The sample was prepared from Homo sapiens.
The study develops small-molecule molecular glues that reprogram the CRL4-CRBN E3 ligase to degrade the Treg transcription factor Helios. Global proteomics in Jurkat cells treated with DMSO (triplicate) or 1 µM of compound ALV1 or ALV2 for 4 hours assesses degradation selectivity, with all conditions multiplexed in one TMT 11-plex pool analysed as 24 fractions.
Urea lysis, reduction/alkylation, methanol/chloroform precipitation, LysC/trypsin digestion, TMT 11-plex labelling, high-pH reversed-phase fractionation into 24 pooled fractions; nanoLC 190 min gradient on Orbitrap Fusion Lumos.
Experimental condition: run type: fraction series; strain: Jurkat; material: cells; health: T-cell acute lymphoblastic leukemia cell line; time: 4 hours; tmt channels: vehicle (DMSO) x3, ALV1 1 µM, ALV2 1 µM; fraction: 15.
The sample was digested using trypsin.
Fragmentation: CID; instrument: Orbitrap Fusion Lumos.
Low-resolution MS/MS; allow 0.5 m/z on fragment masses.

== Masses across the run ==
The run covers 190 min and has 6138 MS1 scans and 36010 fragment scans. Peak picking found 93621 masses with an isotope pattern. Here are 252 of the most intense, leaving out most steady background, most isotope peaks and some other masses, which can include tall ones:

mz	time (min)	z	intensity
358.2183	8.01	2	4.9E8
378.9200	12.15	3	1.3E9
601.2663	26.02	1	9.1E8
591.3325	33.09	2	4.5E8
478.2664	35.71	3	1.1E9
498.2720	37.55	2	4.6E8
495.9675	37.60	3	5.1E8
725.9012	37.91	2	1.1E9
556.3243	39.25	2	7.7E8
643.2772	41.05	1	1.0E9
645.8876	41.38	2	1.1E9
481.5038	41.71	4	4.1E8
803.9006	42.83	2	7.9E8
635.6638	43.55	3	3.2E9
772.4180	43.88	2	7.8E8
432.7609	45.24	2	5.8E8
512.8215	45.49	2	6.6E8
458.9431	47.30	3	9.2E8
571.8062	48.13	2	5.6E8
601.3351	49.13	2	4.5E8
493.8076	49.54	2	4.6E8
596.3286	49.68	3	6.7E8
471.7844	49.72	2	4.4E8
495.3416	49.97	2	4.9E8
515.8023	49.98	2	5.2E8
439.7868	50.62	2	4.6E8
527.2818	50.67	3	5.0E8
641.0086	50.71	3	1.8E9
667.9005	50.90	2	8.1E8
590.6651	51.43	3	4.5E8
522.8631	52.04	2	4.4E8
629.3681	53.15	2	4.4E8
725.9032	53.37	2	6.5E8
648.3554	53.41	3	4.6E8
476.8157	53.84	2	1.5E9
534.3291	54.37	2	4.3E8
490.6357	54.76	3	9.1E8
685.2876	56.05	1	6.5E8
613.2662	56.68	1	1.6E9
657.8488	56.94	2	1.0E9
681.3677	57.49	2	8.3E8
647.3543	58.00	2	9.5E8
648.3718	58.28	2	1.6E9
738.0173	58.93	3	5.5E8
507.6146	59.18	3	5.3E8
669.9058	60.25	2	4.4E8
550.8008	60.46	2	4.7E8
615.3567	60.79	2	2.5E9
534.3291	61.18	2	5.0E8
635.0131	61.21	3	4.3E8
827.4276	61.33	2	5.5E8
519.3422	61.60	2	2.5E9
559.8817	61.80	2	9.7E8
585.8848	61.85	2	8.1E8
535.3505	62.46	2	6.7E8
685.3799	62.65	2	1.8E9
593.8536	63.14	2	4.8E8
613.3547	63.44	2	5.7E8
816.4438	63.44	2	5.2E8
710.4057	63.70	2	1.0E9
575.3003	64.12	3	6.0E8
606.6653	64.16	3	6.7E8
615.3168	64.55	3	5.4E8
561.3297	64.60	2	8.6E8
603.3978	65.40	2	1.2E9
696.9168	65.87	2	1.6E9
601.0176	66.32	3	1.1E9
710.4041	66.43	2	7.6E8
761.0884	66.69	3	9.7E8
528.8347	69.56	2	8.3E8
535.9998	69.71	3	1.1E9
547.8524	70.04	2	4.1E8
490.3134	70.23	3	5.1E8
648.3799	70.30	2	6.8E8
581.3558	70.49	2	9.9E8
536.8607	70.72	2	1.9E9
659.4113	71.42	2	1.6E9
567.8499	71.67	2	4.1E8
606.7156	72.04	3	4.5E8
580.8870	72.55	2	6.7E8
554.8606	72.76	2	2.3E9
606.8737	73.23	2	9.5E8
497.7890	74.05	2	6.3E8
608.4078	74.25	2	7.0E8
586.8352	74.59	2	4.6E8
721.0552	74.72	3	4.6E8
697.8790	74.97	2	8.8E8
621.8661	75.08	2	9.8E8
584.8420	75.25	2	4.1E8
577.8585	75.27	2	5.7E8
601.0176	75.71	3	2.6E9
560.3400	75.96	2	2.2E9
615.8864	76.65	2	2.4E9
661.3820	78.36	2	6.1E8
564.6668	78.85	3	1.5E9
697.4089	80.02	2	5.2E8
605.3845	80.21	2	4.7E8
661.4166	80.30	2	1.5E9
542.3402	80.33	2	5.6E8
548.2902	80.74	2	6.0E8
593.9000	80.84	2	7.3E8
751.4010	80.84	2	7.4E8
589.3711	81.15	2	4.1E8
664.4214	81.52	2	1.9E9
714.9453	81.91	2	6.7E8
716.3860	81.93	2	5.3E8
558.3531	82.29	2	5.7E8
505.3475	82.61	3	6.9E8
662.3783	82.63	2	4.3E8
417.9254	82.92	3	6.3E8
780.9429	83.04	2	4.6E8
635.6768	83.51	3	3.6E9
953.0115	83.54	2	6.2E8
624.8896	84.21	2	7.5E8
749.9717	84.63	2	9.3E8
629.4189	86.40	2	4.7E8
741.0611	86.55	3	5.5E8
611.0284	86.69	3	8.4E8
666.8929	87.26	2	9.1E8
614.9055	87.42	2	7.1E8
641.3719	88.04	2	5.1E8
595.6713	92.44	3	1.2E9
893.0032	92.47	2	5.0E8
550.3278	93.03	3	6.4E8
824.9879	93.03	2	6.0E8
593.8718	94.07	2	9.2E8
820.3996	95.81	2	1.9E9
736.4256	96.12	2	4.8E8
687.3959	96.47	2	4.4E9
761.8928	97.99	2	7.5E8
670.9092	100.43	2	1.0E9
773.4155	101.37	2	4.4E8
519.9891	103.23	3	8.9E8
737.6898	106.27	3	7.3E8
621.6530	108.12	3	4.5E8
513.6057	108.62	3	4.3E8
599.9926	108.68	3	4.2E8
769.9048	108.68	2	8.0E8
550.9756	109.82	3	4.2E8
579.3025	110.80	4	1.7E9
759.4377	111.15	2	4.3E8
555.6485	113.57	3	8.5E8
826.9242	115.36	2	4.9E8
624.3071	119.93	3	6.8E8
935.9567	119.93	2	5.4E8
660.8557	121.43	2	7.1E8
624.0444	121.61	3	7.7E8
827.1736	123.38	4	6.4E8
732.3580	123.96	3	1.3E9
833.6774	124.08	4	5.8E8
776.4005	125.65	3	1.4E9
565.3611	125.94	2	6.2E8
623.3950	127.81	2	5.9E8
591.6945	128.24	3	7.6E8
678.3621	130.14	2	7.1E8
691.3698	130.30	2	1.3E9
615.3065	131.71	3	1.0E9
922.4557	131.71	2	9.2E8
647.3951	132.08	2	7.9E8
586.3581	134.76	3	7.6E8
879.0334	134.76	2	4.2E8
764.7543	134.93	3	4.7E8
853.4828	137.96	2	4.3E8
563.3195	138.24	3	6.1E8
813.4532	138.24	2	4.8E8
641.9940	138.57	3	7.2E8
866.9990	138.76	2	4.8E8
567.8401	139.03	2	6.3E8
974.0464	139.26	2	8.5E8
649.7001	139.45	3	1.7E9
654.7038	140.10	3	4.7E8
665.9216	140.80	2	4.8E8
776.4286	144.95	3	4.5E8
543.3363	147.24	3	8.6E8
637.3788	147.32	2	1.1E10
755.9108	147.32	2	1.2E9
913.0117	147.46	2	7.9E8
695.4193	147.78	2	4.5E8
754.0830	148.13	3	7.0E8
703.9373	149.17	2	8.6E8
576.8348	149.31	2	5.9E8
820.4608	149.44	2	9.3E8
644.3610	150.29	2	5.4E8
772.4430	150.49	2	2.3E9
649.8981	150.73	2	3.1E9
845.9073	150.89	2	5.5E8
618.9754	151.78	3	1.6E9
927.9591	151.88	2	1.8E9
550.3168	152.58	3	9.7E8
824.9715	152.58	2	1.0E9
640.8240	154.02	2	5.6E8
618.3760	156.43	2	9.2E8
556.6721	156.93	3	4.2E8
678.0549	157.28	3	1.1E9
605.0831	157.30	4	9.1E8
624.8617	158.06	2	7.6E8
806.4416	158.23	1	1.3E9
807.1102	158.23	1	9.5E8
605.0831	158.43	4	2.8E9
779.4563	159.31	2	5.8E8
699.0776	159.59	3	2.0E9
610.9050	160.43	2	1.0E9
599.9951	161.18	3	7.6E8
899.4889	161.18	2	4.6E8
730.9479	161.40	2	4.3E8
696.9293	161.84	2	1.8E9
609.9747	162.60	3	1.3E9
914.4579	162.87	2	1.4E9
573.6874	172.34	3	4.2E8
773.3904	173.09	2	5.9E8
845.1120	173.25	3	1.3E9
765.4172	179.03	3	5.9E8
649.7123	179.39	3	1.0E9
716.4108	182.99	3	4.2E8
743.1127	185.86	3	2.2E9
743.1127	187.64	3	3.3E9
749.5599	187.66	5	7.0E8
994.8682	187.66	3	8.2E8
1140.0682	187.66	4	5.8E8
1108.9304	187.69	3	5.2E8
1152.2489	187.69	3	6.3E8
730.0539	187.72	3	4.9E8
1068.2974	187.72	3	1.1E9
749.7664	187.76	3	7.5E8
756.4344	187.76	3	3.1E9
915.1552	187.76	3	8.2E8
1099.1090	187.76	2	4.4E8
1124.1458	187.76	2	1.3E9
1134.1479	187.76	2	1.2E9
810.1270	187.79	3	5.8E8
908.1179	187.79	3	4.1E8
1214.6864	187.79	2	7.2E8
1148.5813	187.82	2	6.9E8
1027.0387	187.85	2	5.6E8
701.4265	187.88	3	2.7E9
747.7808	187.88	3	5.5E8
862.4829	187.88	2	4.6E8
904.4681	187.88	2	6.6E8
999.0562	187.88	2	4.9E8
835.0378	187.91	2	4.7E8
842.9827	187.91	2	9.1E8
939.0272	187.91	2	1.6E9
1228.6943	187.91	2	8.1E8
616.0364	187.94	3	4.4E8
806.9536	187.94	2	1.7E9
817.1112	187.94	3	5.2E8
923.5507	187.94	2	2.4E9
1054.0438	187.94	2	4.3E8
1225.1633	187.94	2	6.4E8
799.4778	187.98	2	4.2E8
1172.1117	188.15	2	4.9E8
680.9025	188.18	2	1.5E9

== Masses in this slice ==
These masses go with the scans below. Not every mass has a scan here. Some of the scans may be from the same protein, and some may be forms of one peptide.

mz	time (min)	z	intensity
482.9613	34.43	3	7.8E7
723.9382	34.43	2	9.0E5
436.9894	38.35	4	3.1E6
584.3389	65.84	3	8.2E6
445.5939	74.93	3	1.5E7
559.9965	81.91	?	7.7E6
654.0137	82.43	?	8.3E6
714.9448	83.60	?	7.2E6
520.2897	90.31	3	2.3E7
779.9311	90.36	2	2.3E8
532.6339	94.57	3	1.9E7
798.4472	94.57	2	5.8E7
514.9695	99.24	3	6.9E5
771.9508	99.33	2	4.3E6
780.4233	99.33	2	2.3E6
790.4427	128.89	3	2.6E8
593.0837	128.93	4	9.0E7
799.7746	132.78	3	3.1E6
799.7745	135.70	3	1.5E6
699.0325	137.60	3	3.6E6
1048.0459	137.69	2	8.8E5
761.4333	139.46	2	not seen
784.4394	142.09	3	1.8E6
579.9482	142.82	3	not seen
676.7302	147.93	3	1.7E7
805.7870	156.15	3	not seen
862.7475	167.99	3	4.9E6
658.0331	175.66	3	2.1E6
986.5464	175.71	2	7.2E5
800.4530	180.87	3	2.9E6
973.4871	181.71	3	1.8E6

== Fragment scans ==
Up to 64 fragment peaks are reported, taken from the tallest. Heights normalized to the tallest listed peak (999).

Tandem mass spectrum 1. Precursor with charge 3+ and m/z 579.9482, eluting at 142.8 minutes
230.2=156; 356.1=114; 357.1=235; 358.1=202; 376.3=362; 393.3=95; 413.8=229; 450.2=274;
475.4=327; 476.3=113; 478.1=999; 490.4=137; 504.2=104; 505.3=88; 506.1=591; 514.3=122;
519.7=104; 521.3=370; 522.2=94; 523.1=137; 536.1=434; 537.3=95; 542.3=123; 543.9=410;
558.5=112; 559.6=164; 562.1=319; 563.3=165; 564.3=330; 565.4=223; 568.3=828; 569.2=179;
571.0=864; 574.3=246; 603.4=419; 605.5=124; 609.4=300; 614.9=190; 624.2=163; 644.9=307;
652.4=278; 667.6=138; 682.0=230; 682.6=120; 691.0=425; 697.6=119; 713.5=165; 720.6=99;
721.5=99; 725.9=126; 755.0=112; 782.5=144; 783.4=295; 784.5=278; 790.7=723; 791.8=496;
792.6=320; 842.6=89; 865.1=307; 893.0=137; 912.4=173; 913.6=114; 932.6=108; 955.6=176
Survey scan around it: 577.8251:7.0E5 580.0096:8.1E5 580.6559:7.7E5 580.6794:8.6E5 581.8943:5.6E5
Ranked matches: {"[TMT6plex]-AGQNLLEMMAC[Carbamidomethyl]DR": "probable"}
From: E3 SUMO-protein ligase RanBP2 (RANBP2, P49792) (or a close relative)
Peaks accounted for:
  413.8 b6(2+)
  450.2 y3
  478.1 b7(2+)
  521.3 y4
  522.2 y4 M+1
  543.9 b8(2+)
  574.3 precursor-18(3+)
  609.4 b9(2+)
  644.9 b10(2+)
  652.4 y5
  691.0 y11(2+)
  713.5 b5
  782.5 b12(2+)
  783.4 y6
  912.4 y7
  913.6 y7 M+1
  955.6 b7

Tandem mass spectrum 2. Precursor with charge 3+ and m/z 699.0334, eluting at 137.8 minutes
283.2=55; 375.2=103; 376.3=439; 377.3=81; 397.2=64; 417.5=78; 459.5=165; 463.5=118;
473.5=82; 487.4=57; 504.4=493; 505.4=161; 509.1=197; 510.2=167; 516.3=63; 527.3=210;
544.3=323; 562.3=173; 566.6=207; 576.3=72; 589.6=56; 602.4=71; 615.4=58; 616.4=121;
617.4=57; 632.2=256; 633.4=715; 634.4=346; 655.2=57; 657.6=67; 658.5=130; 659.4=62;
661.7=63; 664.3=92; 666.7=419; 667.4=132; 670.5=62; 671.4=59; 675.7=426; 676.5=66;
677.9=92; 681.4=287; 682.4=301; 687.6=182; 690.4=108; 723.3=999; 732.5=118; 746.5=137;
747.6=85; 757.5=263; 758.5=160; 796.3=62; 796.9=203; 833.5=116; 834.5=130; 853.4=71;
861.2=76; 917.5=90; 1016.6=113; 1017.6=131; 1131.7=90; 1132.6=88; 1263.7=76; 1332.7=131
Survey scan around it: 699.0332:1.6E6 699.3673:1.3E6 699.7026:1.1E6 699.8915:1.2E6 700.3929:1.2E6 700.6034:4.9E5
Ranked matches: {"[TMT6plex]-DVDVVC[Carbamidomethyl]VDMSIEQK[TMT6plex]": "confident"}
From: Transcription termination factor 1 (TTF1, Q15361)
Peaks accounted for:
  376.3 y1
  377.3 y1 M+1
  417.5 y5(2+)
  459.5 b6(2+)
  487.4 y2-17
  504.4 y2
  505.4 y2 M+1
  509.1 b7(2+)
  566.6 b8(2+)
  615.4 y3-18
  616.4 y3-17
  617.4 y3-17 M+1
  632.2 b9(2+)
  633.4 y3
  634.4 y3 M+1
  658.5 b4
  659.4 b4 M+1
  666.7 b10-18(2+)
  675.7 b10(2+)
  746.5 y4
  747.6 y4 M+1
  757.5 b5
  758.5 b5 M+1
  796.3 b12(2+)
  833.5 y5
  917.5 b6
  1016.6 b7
  1131.7 b8

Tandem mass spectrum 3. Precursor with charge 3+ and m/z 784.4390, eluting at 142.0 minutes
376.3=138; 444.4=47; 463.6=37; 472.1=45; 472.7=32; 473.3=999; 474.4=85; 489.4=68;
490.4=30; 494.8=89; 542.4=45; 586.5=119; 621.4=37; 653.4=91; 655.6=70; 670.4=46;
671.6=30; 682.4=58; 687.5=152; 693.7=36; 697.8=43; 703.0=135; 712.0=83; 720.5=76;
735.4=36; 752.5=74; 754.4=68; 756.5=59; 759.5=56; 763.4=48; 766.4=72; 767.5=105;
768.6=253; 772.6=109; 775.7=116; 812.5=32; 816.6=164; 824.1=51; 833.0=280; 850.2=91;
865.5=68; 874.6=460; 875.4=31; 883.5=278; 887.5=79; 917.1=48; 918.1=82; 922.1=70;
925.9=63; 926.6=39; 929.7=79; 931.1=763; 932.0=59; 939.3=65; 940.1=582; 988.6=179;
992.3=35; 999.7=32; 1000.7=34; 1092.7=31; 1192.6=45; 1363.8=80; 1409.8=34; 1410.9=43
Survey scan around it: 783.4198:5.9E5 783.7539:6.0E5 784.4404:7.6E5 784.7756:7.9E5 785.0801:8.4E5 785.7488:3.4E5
Ranked matches: {"[TMT6plex]-LD[Dehydrated]NVPHTPSSYIETLPK[TMT6plex]": "probable"}
From: Nucleosome assembly protein 1-like 4 (NAP1L4, Q99733)
Peaks accounted for:
  376.3 y1
  444.4 b6(2+)
  473.3 y2
  474.4 y2 M+1
  494.8 b7(2+)
  586.5 y3
  653.4 b4
  682.4 y10(2+)
  687.5 y4
  703.0 b11-18(2+)
  712.0 b11(2+)
  759.5 b12-18(2+)
  768.6 b12(2+)
  816.6 y5
  833.0 b13(2+)
  850.2 y13(2+)
  874.6 b14-18(2+)
  883.5 b14(2+)
  887.5 b6
  929.7 y6
  931.1 b15-18(2+)
  940.1 b15(2+)
  988.6 b7 or b16(2+)
  1092.7 y7
  1363.8 y10

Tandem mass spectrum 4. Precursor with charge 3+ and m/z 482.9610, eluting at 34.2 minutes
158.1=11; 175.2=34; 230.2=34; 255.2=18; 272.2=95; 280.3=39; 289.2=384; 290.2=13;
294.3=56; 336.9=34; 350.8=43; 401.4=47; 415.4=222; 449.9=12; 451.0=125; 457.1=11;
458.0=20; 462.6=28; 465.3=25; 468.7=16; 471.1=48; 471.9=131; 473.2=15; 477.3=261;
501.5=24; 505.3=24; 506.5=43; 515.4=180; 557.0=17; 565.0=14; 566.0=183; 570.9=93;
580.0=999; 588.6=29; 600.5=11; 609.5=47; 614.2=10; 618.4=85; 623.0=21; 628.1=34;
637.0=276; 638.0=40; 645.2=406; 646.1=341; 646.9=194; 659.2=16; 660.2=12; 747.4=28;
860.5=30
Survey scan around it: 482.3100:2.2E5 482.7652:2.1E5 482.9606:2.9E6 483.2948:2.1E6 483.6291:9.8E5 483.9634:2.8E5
Ranked matches: {"[TMT6plex]-K[TMT6plex]LELSENR": "confident"}
From: Acidic leucine-rich nuclear phosphoprotein 32 family member B (ANP32B, Q92688)
Peaks accounted for:
  175.2 y1
  272.2 y2-17
  289.2 y2
  294.3 b1(2+)
  350.8 b2(2+)
  415.4 b3(2+)
  471.9 b4(2+)
  477.3 precursor-18(3+)
  505.3 y4
  506.5 b5-18(2+)
  515.4 b5(2+)
  570.9 b6-18(2+)
  580.0 b6(2+)
  618.4 y5
  637.0 b7(2+)
  747.4 y6
  860.5 y7

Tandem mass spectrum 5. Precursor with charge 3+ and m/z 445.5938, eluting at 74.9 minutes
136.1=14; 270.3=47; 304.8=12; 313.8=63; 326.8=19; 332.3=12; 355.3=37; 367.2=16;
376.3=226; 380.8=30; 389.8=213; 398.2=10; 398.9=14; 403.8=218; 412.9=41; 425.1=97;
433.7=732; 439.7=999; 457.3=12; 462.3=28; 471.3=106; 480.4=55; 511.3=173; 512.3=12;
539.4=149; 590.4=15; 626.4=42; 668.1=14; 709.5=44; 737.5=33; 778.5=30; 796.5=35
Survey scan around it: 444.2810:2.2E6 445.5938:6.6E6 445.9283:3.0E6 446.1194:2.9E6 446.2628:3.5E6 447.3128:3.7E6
Ranked matches: {"HFLIPTSYK[TMT6plex]": "confident"}
From: Protein THEMIS (THEMIS, Q8N1K5)
Peaks accounted for:
  136.1 Y immonium
  270.3 y2(2+)
  313.8 y3(2+)
  376.3 y1
  389.8 b7-18(2+)
  398.2 b3
  403.8 y5-18(2+)
  412.9 y5(2+)
  439.7 precursor-18(3+)
  471.3 b8-18(2+)
  480.4 b8(2+)
  511.3 b4
  512.3 b4 M+1
  539.4 y2
  626.4 y3
  709.5 b6
  778.5 b7-18
  796.5 b7

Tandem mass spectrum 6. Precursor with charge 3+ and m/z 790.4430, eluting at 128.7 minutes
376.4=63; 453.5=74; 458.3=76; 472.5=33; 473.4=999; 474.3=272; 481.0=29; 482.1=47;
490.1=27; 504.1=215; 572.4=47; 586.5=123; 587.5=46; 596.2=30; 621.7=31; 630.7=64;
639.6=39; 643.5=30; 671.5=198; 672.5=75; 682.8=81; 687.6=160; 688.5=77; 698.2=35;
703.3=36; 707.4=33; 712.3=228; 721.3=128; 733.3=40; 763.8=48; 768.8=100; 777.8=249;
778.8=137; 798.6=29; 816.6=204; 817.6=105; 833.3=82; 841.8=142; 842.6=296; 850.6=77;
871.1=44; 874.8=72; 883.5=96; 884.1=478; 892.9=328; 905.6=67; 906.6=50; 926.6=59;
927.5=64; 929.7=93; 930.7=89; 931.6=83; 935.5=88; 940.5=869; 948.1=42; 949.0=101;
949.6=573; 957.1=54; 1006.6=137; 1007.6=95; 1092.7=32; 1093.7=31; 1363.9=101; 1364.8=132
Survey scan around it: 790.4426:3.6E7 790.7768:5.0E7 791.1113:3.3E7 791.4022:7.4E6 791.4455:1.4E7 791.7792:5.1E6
Compared with scan 3, this peptide measures about 18.01 Da heavier. The peaks in common include that scan's y2, y3, y4, y5, y6, y7, y10 and y10(2+). Moved by the same mass, divided by the ion's charge: scan 3's b4 to 671.5, b6 to 905.6, b6(2+) to 453.5, b7(2+) to 504.1, b11(2+) to 721.3.
Ranked matches: {"[TMT6plex]-LDNVPHTPSSYIETLPK[TMT6plex]": "confident"}
From: Nucleosome assembly protein 1-like 4 (NAP1L4, Q99733)
Peaks accounted for:
  376.4 y1
  453.5 b6(2+)
  458.3 b2
  473.4 y2
  474.3 y2 M+1
  504.1 b7(2+)
  572.4 b3
  586.5 y3
  587.5 y3 M+1
  639.6 b10(2+)
  643.5 a4
  671.5 b4
  672.5 b4 M+1
  682.8 y10(2+)
  687.6 y4
  688.5 y4 M+1
  721.3 b11(2+)
  733.3 y11(2+)
  777.8 b12(2+)
  798.6 y5-18
  816.6 y5
  817.6 y5 M+1
  883.5 b14-18(2+)
  892.9 b14(2+)
  905.6 b6
  906.6 b6 M+1
  929.7 y6
  949.0 b15(2+)
  1006.6 b7
  1007.6 b7 M+1
  1092.7 y7
  1363.9 y10

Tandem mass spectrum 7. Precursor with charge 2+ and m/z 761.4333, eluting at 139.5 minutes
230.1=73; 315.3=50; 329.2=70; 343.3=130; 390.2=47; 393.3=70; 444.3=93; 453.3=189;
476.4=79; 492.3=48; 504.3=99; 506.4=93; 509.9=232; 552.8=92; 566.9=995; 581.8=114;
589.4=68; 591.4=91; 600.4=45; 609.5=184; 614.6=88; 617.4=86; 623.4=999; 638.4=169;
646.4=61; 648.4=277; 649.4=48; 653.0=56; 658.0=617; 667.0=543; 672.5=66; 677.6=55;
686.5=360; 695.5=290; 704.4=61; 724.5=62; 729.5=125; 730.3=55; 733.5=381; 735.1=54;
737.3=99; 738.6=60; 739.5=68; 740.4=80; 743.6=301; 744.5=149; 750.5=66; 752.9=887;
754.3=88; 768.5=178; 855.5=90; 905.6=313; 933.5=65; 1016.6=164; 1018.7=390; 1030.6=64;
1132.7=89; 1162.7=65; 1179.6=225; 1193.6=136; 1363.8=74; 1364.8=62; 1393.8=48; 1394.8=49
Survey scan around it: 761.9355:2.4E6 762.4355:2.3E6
Ranked matches: {"[TMT6plex]-LPNLTHLNLSGN": "confident"}
From: Acidic leucine-rich nuclear phosphoprotein 32 family member B (ANP32B, Q92688)
Peaks accounted for:
  315.3 a1
  343.3 b1
  390.2 y4
  453.3 b6(2+)
  504.3 y5
  509.9 b7(2+)
  566.9 b8(2+)
  600.4 y6-17
  617.4 y6
  623.4 b9(2+)
  667.0 b10(2+)
  695.5 b11(2+)
  737.3 y7-17
  740.4 a5
  750.5 b5-18
  752.9 precursor-18(2+)
  754.3 y7
  768.5 b5
  855.5 y8
  905.6 b6
  1018.7 b7
  1132.7 b8
  1162.7 y11-17
  1179.6 y11

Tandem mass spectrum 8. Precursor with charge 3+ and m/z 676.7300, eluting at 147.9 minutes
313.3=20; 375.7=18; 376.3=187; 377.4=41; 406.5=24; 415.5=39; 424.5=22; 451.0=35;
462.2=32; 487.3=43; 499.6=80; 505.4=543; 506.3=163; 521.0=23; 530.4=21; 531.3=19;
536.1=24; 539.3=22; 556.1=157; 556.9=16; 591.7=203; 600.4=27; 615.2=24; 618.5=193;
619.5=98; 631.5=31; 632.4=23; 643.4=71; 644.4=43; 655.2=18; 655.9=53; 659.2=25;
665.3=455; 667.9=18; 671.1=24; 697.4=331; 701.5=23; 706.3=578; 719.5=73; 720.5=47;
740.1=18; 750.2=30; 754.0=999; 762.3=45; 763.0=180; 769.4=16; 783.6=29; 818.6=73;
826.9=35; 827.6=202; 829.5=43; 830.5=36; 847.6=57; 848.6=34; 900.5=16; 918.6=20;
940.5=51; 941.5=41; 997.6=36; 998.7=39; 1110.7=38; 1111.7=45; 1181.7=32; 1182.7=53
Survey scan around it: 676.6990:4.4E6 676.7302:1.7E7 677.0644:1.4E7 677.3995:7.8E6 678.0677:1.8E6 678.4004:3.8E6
Ranked matches: {"[TMT6plex]-LGDQPSIGLAQTLEK[TMT6plex]": "confident"}
From: 5-taurinomethyluridine-[tRNA] synthase subunit MTO1, mitochondrial (MTO1, Q9Y2Z2)
Peaks accounted for:
  376.3 y1
  377.4 y1 M+1
  499.6 b8(2+)
  505.4 y2
  506.3 y2 M+1
  556.1 b9(2+)
  591.7 b10(2+)
  600.4 y3-18
  618.5 y3
  619.5 y3 M+1
  643.4 b4
  701.5 y4-18
  706.3 b12(2+)
  719.5 y4
  827.6 b6
  829.5 y5-18
  847.6 y5
  848.6 y5 M+1
  918.6 y6
  940.5 b7
  997.6 b8
  1110.7 b9
  1181.7 b10

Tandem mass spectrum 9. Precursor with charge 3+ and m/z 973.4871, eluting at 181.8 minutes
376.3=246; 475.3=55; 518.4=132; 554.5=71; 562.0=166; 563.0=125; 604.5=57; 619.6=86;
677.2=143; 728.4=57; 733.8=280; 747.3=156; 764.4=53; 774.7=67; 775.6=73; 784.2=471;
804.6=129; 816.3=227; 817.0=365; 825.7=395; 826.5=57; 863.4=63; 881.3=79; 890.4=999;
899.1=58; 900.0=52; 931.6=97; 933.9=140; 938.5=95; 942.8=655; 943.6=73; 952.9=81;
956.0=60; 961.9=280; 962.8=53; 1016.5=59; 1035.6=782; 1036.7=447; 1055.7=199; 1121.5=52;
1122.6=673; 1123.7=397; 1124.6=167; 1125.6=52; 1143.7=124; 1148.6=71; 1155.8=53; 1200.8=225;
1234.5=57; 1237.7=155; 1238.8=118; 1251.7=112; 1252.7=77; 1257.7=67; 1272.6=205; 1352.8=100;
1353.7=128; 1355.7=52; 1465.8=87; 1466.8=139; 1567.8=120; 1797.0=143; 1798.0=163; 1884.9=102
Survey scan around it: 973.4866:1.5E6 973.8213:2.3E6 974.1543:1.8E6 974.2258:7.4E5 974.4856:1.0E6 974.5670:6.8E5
Ranked matches: {"[TMT6plex]-C[Carbamidomethyl]IVEETYIDLTTESPSSC[Carbamidomethyl]EVK[TMT6plex]": "confident"}
From: CASP8-associated protein 2 (CASP8AP2, Q9UKL3)
Peaks accounted for:
  376.3 y1
  518.4 y7(2+)
  562.0 y8(2+)
  604.5 y3
  619.6 b8(2+)
  677.2 y10(2+)
  733.8 b10(2+)
  764.4 y4
  784.2 y12(2+) or b11(2+)
  825.7 b12-18(2+)
  890.4 b13-18(2+)
  899.1 b13(2+)
  938.5 y6
  942.8 b14(2+)
  1035.6 y7
  1036.7 y7 M+1
  1122.6 y8
  1123.7 y8 M+1
  1237.7 b8
  1238.8 b8 M+1
  1251.7 y9
  1252.7 y9 M+1
  1272.6 b20(2+)
  1352.8 y10 or b9
  1465.8 b10
  1797.0 b13
  1798.0 b13 M+1

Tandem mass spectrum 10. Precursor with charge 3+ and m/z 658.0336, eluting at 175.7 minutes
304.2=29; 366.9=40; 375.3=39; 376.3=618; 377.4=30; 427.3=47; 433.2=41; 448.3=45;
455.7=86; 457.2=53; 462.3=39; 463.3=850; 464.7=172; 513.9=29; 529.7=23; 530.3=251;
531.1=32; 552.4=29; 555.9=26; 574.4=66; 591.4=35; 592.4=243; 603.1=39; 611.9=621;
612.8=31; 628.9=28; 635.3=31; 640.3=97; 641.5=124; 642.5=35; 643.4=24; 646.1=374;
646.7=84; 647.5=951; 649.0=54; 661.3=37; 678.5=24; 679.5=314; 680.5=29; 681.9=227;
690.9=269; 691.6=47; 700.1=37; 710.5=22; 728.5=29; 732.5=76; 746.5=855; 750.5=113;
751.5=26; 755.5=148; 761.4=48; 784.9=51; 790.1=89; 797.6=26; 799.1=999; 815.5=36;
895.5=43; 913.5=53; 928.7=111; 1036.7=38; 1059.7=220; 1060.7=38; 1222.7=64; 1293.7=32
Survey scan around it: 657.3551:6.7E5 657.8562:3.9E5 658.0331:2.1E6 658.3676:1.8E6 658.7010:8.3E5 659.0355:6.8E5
Ranked matches: {"[TMT6plex]-LQGLSSLMYASESK[TMT6plex]": "confident"}
From: Tetratricopeptide repeat protein 39C (TTC39C, Q8N584)
Peaks accounted for:
  376.3 y1
  377.4 y1 M+1
  455.7 b7-18(2+)
  463.3 y2
  464.7 b7(2+)
  530.3 b8(2+)
  574.4 y3-18
  592.4 y3
  611.9 b9(2+)
  641.5 b4
  642.5 b4 M+1
  647.5 b10(2+)
  661.3 y4-18
  679.5 y4
  680.5 y4 M+1
  681.9 b11-18(2+)
  690.9 b11(2+)
  710.5 b5-18
  728.5 b5
  732.5 y5-18
  746.5 b12-18(2+)
  750.5 y5
  755.5 b12(2+)
  790.1 b13-18(2+)
  797.6 b6-18
  799.1 b13(2+)
  895.5 y6-18
  913.5 y6
  928.7 b7
  1059.7 b8
  1060.7 b8 M+1
  1222.7 b9
  1293.7 b10

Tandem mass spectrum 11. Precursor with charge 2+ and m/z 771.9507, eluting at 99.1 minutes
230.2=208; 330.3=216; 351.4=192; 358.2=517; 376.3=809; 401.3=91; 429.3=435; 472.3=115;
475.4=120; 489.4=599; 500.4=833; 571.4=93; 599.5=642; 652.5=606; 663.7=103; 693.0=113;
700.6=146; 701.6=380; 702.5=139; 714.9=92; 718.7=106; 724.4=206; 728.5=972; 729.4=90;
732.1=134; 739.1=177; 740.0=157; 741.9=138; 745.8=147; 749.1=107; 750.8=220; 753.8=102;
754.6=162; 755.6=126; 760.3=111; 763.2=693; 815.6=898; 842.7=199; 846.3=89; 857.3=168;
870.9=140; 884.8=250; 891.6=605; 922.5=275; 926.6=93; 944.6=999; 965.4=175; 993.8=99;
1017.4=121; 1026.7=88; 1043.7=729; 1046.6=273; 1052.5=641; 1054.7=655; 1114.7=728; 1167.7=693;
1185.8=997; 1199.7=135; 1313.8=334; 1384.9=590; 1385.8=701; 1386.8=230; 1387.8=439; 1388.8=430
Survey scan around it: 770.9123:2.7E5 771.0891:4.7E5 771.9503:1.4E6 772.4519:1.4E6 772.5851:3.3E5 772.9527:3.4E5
Ranked matches: {"[TMT6plex]-QAAVEYYIK[TMT6plex]": "confident"}
From: Transmembrane protein 201 (TMEM201, Q5SNT2)
Peaks accounted for:
  330.3 a1
  358.2 b1
  376.3 y1
  401.3 a2
  429.3 b2
  472.3 a3 or y2-17
  489.4 y2
  500.4 b3
  571.4 a4
  599.5 b4
  652.5 y3
  728.5 b5
  729.4 b5 M+1
  763.2 precursor-18(2+)
  815.6 y4
  891.6 b6
  926.6 y5-18
  944.6 y5
  1026.7 y6-17 or a7
  1043.7 y6
  1054.7 b7
  1114.7 y7
  1167.7 b8
  1185.8 y8

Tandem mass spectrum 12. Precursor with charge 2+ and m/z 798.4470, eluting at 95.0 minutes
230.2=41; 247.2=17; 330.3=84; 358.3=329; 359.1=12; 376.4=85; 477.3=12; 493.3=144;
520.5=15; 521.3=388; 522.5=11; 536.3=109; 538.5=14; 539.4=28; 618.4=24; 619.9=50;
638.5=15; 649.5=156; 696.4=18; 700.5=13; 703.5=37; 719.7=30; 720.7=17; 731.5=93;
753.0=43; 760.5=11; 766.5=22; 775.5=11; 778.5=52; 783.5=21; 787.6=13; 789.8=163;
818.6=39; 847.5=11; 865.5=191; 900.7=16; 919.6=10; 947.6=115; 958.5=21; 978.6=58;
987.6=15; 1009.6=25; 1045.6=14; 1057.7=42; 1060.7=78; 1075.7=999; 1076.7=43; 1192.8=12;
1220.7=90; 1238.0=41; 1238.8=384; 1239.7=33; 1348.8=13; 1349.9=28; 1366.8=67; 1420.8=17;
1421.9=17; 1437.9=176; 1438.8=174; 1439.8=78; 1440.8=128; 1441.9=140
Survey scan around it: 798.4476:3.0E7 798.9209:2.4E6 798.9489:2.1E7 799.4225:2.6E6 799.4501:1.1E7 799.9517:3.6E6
Ranked matches: {"[TMT6plex]-QYPISELC[Carbamidomethyl]K[TMT6plex]": "confident"}
From: Protein THEMIS (THEMIS, Q8N1K5)
Peaks accounted for:
  330.3 a1
  358.3 b1
  359.1 b1 M+1
  376.4 y1
  493.3 a2
  521.3 b2
  522.5 b2 M+1
  536.3 y2
  618.4 b3
  619.9 y8(2+)
  649.5 y3
  703.5 a4
  731.5 b4
  760.5 y4-18
  778.5 y4
  789.8 precursor-18(2+)
  818.6 b5
  847.5 y5-18
  865.5 y5
  947.6 b6
  978.6 y6
  1057.7 y7-18
  1060.7 b7
  1075.7 y7
  1076.7 y7 M+1
  1220.7 b8
  1238.8 y8
  1239.7 y8 M+1

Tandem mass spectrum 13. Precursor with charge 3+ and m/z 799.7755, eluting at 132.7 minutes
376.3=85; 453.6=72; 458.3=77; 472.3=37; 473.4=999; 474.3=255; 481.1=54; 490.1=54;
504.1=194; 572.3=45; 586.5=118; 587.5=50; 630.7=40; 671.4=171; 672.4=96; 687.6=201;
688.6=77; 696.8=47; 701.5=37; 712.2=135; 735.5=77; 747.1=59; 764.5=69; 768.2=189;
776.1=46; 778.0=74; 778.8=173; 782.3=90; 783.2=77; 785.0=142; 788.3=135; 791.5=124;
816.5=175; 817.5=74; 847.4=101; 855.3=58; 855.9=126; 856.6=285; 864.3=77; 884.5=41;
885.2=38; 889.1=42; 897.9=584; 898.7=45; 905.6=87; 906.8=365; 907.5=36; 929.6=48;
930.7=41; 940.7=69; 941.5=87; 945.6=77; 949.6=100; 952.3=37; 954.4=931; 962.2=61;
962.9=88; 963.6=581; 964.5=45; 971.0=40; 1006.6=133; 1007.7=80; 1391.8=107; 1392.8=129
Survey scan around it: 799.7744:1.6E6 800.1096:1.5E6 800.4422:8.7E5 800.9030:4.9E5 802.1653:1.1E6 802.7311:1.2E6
Ranked matches: {"[TMT6plex]-LDNVPHTPS[Formyl]SYIETLPK[TMT6plex]": "possible", "[TMT6plex]-LDNVPHTPSS[Formyl]YIETLPK[TMT6plex]": "possible"}
From: Nucleosome assembly protein 1-like 4 (NAP1L4, Q99733)
Peaks accounted for, assuming the first:
  376.3 y1
  458.3 b2
  473.4 y2
  474.3 y2 M+1
  504.1 b7(2+)
  572.3 b3
  586.5 y3
  587.5 y3 M+1
  671.4 b4
  672.4 b4 M+1
  687.6 y4
  688.6 y4 M+1
  747.1 y11(2+)
  791.5 b12(2+)
  816.5 y5
  817.5 y5 M+1
  855.9 b13(2+)
  864.3 y13(2+)
  897.9 b14-18(2+) or b14-17(2+)
  905.6 b6
  906.8 b14(2+)
  929.6 y6
  954.4 b15-18(2+) or b15-17(2+)
  962.9 b15(2+)
  1006.6 b7
  1007.7 b7 M+1
  1391.8 y10

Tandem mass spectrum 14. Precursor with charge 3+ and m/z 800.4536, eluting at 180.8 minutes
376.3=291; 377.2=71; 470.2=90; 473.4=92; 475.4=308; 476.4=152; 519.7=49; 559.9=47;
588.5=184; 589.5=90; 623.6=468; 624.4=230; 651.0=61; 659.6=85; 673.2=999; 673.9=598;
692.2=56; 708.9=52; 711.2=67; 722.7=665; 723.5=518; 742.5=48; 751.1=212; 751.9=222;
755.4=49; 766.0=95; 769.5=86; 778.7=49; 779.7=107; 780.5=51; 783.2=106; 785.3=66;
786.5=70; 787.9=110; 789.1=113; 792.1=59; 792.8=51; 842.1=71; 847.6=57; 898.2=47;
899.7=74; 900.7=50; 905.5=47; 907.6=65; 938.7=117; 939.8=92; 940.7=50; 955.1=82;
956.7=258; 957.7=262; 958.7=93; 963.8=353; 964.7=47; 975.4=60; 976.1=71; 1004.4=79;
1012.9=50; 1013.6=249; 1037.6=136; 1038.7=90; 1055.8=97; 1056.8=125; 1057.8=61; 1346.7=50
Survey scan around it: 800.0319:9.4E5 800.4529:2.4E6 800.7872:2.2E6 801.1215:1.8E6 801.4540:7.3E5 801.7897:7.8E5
Ranked matches: {"[TMT6plex]-DHFLMDEQVVGTPLLVK[TMT6plex]": "confident"}
From: Semaphorin-4A (SEMA4A, Q9H3S1)
Peaks accounted for:
  376.3 y1
  377.2 y1 M+1
  475.4 y2
  588.5 y3
  589.5 y3 M+1
  623.6 b8(2+)
  673.2 b9(2+)
  722.7 b10(2+)
  742.5 b4
  751.1 b11(2+)
  899.7 y6
  900.7 y6 M+1
  938.7 y7-18
  956.7 y7
  1012.9 b16(2+)
  1055.8 y8

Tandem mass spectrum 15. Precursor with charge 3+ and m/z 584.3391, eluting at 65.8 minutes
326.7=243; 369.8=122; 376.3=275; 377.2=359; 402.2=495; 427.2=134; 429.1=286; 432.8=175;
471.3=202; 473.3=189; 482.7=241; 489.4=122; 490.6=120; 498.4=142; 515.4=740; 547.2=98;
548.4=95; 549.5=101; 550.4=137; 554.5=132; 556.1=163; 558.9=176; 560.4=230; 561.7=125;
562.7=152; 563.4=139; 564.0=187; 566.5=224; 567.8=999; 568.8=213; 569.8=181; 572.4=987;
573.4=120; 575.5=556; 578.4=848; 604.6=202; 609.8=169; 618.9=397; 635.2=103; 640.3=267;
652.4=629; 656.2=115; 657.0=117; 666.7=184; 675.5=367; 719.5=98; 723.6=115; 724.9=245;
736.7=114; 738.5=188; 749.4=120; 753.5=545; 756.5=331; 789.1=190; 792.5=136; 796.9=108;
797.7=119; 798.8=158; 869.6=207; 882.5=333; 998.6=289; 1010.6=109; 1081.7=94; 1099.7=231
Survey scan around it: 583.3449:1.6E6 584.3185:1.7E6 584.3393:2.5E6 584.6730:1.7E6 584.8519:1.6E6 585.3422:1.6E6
Ranked matches: {"[TMT6plex]-QITPSLETHLVQR": "confident"}
From: 5-taurinomethyluridine-[tRNA] synthase subunit MTO1, mitochondrial (MTO1, Q9Y2Z2)
Peaks accounted for:
  377.2 y6(2+)
  402.2 y3
  471.3 b2
  498.4 y8(2+) or y4-17
  515.4 y4
  550.4 b8(2+)
  572.4 b3
  573.4 b3 M+1
  578.4 precursor-18(3+)
  618.9 b9(2+)
  652.4 y5
  675.5 b10(2+)
  724.9 b11(2+)
  738.5 b5-18
  753.5 y6
  756.5 b5
  789.1 b12(2+)
  869.6 b6
  882.5 y7
  998.6 b7
  1081.7 b8-18
  1099.7 b8

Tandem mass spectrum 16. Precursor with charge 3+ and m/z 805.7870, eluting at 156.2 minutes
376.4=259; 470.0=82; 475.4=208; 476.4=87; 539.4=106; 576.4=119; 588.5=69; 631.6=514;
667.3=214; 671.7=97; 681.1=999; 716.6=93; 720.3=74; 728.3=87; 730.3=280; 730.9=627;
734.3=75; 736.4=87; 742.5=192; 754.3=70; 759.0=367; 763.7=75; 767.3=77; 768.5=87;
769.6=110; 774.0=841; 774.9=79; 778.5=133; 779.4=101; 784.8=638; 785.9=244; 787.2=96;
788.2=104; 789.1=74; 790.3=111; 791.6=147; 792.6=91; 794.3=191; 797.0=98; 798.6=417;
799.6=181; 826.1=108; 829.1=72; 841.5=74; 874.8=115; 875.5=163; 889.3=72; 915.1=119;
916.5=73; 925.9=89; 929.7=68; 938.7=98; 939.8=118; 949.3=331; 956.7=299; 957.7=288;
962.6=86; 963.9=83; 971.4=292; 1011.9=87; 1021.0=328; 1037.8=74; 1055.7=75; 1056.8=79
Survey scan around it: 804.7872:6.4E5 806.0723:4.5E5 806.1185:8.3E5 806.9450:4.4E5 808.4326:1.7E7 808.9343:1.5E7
Against scan 14, the neutral mass is about 16.00 Da heavier. Recurring here: scan 14's b4, y1, y2, y3, y7 and y8. Shifted by that mass, divided by the ion's charge: that scan's b8(2+) to 631.6, b9(2+) to 681.1, b10(2+) to 730.3, b11(2+) to 759.0, b16(2+) to 1021.0.
Ranked matches: {"[TMT6plex]-DHFLM[Oxidation]DEQVVGTPLLVK[TMT6plex]": "confident"}
From: Semaphorin-4A (SEMA4A, Q9H3S1)
Peaks accounted for:
  376.4 y1
  475.4 y2
  476.4 y2 M+1
  588.5 y3
  631.6 b8(2+)
  681.1 b9(2+)
  730.3 b10(2+)
  742.5 b4
  759.0 b11(2+)
  798.6 y5
  799.6 y5 M+1
  938.7 y7-18
  956.7 y7
  971.4 b15(2+)
  1021.0 b16(2+)
  1037.8 y8-18
  1055.7 y8

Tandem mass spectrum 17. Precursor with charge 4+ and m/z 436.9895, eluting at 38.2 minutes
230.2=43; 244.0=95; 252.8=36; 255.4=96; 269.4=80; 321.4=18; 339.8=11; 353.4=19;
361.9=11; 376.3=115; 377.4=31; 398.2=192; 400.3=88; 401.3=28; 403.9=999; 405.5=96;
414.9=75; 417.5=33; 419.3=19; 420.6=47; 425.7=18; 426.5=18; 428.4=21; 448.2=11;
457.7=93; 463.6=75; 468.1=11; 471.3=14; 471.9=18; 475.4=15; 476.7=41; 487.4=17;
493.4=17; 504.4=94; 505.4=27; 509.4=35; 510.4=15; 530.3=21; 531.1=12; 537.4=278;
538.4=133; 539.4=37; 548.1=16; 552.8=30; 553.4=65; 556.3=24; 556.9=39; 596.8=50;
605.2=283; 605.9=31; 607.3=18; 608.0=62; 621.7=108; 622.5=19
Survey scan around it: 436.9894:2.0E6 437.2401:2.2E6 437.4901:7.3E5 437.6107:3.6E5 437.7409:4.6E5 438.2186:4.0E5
Ranked matches: {"[TMT6plex]-LGHPC[Carbamidomethyl]FYHQK[TMT6plex]": "confident"}
From: Protein THEMIS (THEMIS, Q8N1K5)
Peaks accounted for:
  376.3 y1
  377.4 y1 M+1
  400.3 b2
  401.3 b2 M+1
  403.9 y7(3+)
  504.4 y2
  505.4 y2 M+1
  509.4 a3
  537.4 b3
  538.4 b3 M+1
  552.8 b7(2+)
  556.3 y6(2+)
  605.2 y7(2+)
  621.7 b8(2+)

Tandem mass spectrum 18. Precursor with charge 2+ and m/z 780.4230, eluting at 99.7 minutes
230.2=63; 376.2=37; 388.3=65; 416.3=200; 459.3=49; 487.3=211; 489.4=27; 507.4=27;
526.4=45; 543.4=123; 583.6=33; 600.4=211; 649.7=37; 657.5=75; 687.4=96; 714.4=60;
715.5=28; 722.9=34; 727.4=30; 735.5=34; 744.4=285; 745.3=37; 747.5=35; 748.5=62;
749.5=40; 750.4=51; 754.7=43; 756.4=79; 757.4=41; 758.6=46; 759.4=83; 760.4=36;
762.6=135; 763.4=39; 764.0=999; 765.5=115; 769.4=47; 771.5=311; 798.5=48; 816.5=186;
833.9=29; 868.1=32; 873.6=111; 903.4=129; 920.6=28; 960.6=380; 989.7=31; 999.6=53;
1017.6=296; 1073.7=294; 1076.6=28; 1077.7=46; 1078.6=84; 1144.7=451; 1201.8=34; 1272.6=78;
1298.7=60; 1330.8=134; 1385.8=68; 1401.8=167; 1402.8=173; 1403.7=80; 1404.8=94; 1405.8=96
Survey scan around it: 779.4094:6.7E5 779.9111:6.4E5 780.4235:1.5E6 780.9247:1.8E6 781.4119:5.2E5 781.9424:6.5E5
Ranked matches: {"[TMT6plex]-WALSQ[Deamidated]SNPSALR": "confident"}
From: Transitional endoplasmic reticulum ATPase (VCP, P55072)
Peaks accounted for:
  388.3 a1
  416.3 b1
  459.3 a2
  487.3 b2
  526.4 y5-17
  543.4 y5
  600.4 b3
  657.5 y6
  687.4 b4
  727.4 y7-17
  744.4 y7
  745.3 y7 M+1
  771.5 precursor-18(2+)
  798.5 b5-18
  816.5 b5
  873.6 y8
  903.4 b6
  960.6 y9
  989.7 a7
  999.6 b7-18
  1017.6 b7
  1073.7 y10
  1144.7 y11
  1201.8 b9
  1272.6 b10
  1385.8 b11

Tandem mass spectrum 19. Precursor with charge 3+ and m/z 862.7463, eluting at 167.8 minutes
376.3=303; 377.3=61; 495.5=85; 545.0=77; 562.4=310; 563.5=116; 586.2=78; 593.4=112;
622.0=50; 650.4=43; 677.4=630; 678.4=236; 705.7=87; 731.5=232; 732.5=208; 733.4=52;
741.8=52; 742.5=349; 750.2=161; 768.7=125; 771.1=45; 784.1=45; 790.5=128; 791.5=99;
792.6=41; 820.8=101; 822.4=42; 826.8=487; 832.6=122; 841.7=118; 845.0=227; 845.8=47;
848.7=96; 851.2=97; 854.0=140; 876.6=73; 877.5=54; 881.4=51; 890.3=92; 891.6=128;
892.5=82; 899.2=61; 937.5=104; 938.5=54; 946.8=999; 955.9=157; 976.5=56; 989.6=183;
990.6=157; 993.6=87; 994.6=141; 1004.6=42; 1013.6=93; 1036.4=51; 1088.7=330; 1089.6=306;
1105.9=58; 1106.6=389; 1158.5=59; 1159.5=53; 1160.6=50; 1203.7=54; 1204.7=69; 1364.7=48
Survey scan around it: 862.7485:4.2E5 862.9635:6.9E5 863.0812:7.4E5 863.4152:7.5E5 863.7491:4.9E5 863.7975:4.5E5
Ranked matches: {"[TMT6plex]-SFEGPEIVDC[Carbamidomethyl]DGC[Carbamidomethyl]TIDWK[TMT6plex]": "confident"}
From: Nucleosome assembly protein 1-like 4 (NAP1L4, Q99733)
Peaks accounted for:
  376.3 y1
  377.3 y1 M+1
  495.5 b7(2+)
  562.4 y2
  563.5 y2 M+1
  593.4 b3 or b9-18(2+)
  650.4 b4
  677.4 y3
  678.4 y3 M+1
  750.2 y10(2+)
  768.7 b12(2+)
  790.5 y4
  848.7 b13(2+)
  876.6 b6
  891.6 y5
  892.5 y5 M+1
  899.2 b14(2+)
  955.9 b15(2+)
  989.6 b7
  1088.7 b8
  1105.9 b17(2+)
  1203.7 b9

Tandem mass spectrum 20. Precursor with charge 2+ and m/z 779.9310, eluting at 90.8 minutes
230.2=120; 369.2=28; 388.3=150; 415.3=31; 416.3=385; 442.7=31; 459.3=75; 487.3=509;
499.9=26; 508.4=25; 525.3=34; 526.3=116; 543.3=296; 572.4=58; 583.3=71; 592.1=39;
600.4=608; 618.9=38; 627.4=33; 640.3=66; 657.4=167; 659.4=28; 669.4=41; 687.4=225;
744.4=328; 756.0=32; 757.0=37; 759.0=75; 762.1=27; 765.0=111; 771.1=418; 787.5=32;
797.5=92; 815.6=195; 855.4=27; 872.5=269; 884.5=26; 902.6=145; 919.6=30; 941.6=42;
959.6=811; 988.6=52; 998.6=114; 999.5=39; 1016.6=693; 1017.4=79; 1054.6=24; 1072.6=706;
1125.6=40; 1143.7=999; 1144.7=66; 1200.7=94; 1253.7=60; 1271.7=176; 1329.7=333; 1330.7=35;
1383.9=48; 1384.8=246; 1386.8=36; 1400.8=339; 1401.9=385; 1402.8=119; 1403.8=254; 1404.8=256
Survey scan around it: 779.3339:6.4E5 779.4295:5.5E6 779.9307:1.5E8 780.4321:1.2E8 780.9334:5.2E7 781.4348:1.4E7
Compared with scan 18, the neutral mass is about 0.98 Da lighter. Recurring here: that scan's b1, b2, b3, b4, y5, y6 and y7.
Ranked matches: {"[TMT6plex]-WALSQSNPSALR": "confident"}
From: Transitional endoplasmic reticulum ATPase (VCP, P55072)
Peaks accounted for:
  388.3 a1
  416.3 b1
  459.3 a2
  487.3 b2
  525.3 y5-18
  526.3 y5-17
  543.3 y5
  600.4 b3
  640.3 y6-17
  657.4 y6
  659.4 a4
  669.4 b4-18
  687.4 b4
  744.4 y7
  771.1 precursor-18(2+)
  787.5 a5
  797.5 b5-18
  815.6 b5
  855.4 y8-17
  872.5 y8
  884.5 b6-18
  902.6 b6
  941.6 y9-18
  959.6 y9
  988.6 a7
  998.6 b7-18
  1016.6 b7
  1017.4 b7 M+1
  1054.6 y10-18
  1072.6 y10
  1125.6 y11-18
  1143.7 y11
  1144.7 y11 M+1
  1200.7 b9
  1253.7 b10-18
  1271.7 b10
  1384.8 b11

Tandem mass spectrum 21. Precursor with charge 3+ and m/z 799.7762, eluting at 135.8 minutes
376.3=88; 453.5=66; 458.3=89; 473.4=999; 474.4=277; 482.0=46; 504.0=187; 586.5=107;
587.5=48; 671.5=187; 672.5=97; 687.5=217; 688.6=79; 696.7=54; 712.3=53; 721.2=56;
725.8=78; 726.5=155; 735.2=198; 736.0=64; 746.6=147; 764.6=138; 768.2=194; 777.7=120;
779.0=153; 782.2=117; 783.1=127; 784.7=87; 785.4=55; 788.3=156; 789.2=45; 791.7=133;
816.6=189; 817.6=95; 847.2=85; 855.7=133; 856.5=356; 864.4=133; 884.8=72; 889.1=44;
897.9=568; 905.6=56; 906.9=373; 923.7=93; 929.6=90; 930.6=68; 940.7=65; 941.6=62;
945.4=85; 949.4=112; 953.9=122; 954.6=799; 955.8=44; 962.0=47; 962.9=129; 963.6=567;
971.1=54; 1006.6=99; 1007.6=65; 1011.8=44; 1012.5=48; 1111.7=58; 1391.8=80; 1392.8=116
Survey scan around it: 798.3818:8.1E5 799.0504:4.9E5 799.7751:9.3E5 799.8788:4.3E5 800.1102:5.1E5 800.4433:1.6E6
Ranked matches: {"[TMT6plex]-LDNVPHTPS[Formyl]SYIETLPK[TMT6plex]": "possible", "[TMT6plex]-LDNVPHTPSS[Formyl]YIETLPK[TMT6plex]": "possible"}
From: Nucleosome assembly protein 1-like 4 (NAP1L4, Q99733)
Peaks accounted for, assuming the first:
  376.3 y1
  453.5 b6(2+)
  458.3 b2
  473.4 y2
  474.4 y2 M+1
  504.0 b7(2+)
  586.5 y3
  587.5 y3 M+1
  671.5 b4
  672.5 b4 M+1
  687.5 y4
  688.6 y4 M+1
  696.7 y10(2+)
  735.2 b11(2+)
  791.7 b12(2+)
  816.6 y5
  817.6 y5 M+1
  864.4 y13(2+)
  897.9 b14-18(2+) or b14-17(2+)
  905.6 b6
  906.9 b14(2+)
  929.6 y6
  930.6 y6 M+1
  962.9 b15(2+)
  1006.6 b7
  1007.6 b7 M+1
  1011.8 b16(2+)
  1391.8 y10

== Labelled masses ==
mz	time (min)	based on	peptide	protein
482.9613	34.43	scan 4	[TMT6plex]-K[TMT6plex]LELSENR	ANP32B
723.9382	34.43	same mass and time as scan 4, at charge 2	[TMT6plex]-K[TMT6plex]LELSENR	ANP32B
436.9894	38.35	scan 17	[TMT6plex]-LGHPC[Carbamidomethyl]FYHQK[TMT6plex]	THEMIS
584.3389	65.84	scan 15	[TMT6plex]-QITPSLETHLVQR	MTO1
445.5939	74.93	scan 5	HFLIPTSYK[TMT6plex]	THEMIS
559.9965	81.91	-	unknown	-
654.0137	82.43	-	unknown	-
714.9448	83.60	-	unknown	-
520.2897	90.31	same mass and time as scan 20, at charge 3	[TMT6plex]-WALSQSNPSALR	VCP
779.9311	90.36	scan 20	[TMT6plex]-WALSQSNPSALR	VCP
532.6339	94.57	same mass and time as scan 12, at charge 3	[TMT6plex]-QYPISELC[Carbamidomethyl]K[TMT6plex]	THEMIS
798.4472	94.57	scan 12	[TMT6plex]-QYPISELC[Carbamidomethyl]K[TMT6plex]	THEMIS
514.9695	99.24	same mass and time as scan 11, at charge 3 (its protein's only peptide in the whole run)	[TMT6plex]-QAAVEYYIK[TMT6plex]	TMEM201 (rests on one peptide)
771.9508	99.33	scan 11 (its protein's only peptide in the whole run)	[TMT6plex]-QAAVEYYIK[TMT6plex]	TMEM201 (rests on one peptide)
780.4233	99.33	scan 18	[TMT6plex]-WALSQ[Deamidated]SNPSALR	VCP
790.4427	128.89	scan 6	[TMT6plex]-LDNVPHTPSSYIETLPK[TMT6plex]	NAP1L4
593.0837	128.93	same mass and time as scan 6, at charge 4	[TMT6plex]-LDNVPHTPSSYIETLPK[TMT6plex]	NAP1L4
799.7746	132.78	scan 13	[TMT6plex]-LDNVPHTPS[Formyl]SYIETLPK[TMT6plex] (site uncertain)	NAP1L4
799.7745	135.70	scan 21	[TMT6plex]-LDNVPHTPS[Formyl]SYIETLPK[TMT6plex] (site uncertain)	NAP1L4
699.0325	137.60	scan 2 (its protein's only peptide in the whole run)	[TMT6plex]-DVDVVC[Carbamidomethyl]VDMSIEQK[TMT6plex]	TTF1 (rests on one peptide)
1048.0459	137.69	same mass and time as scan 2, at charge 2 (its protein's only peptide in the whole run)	[TMT6plex]-DVDVVC[Carbamidomethyl]VDMSIEQK[TMT6plex]	TTF1 (rests on one peptide)
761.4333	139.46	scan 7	[TMT6plex]-LPNLTHLNLSGN	ANP32B
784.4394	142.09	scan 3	[TMT6plex]-LD[Dehydrated]NVPHTPSSYIETLPK[TMT6plex]	NAP1L4
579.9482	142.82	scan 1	[TMT6plex]-AGQNLLEMMAC[Carbamidomethyl]DR	RANBP2 (or a close relative)
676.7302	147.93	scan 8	[TMT6plex]-LGDQPSIGLAQTLEK[TMT6plex]	MTO1
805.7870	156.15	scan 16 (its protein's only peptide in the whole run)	[TMT6plex]-DHFLM[Oxidation]DEQVVGTPLLVK[TMT6plex]	SEMA4A (rests on one peptide)
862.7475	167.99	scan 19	[TMT6plex]-SFEGPEIVDC[Carbamidomethyl]DGC[Carbamidomethyl]TIDWK[TMT6plex]	NAP1L4
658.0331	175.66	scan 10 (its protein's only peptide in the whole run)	[TMT6plex]-LQGLSSLMYASESK[TMT6plex]	TTC39C (rests on one peptide)
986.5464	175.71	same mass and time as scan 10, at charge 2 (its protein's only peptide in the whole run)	[TMT6plex]-LQGLSSLMYASESK[TMT6plex]	TTC39C (rests on one peptide)
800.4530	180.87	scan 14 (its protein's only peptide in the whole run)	[TMT6plex]-DHFLMDEQVVGTPLLVK[TMT6plex]	SEMA4A (rests on one peptide)
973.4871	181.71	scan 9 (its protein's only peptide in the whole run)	[TMT6plex]-C[Carbamidomethyl]IVEETYIDLTTESPSSC[Carbamidomethyl]EVK[TMT6plex]	CASP8AP2 (rests on one peptide)

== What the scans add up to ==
- Scans 3, 6, 13, 19 and 21: 2 peptides of Nucleosome assembly protein 1-like 4 (NAP1L4, Q99733). These scans cover residues 45-61 and 238-255 of its 375 residues.
- Scans 4 and 7: 2 peptides of Acidic leucine-rich nuclear phosphoprotein 32 family member B (ANP32B, Q92688). These scans cover residues 68-75 and 87-98 of its 251 residues.
- Scans 5, 12 and 17: 3 peptides of Protein THEMIS (THEMIS, Q8N1K5). These scans cover residues 112-121, 331-339 and 443-451 of its 641 residues.
- Scans 8 and 15: 2 peptides of 5-taurinomethyluridine-[tRNA] synthase subunit MTO1, mitochondrial (MTO1, Q9Y2Z2). These scans cover residues 213-227 and 414-426 of its 717 residues.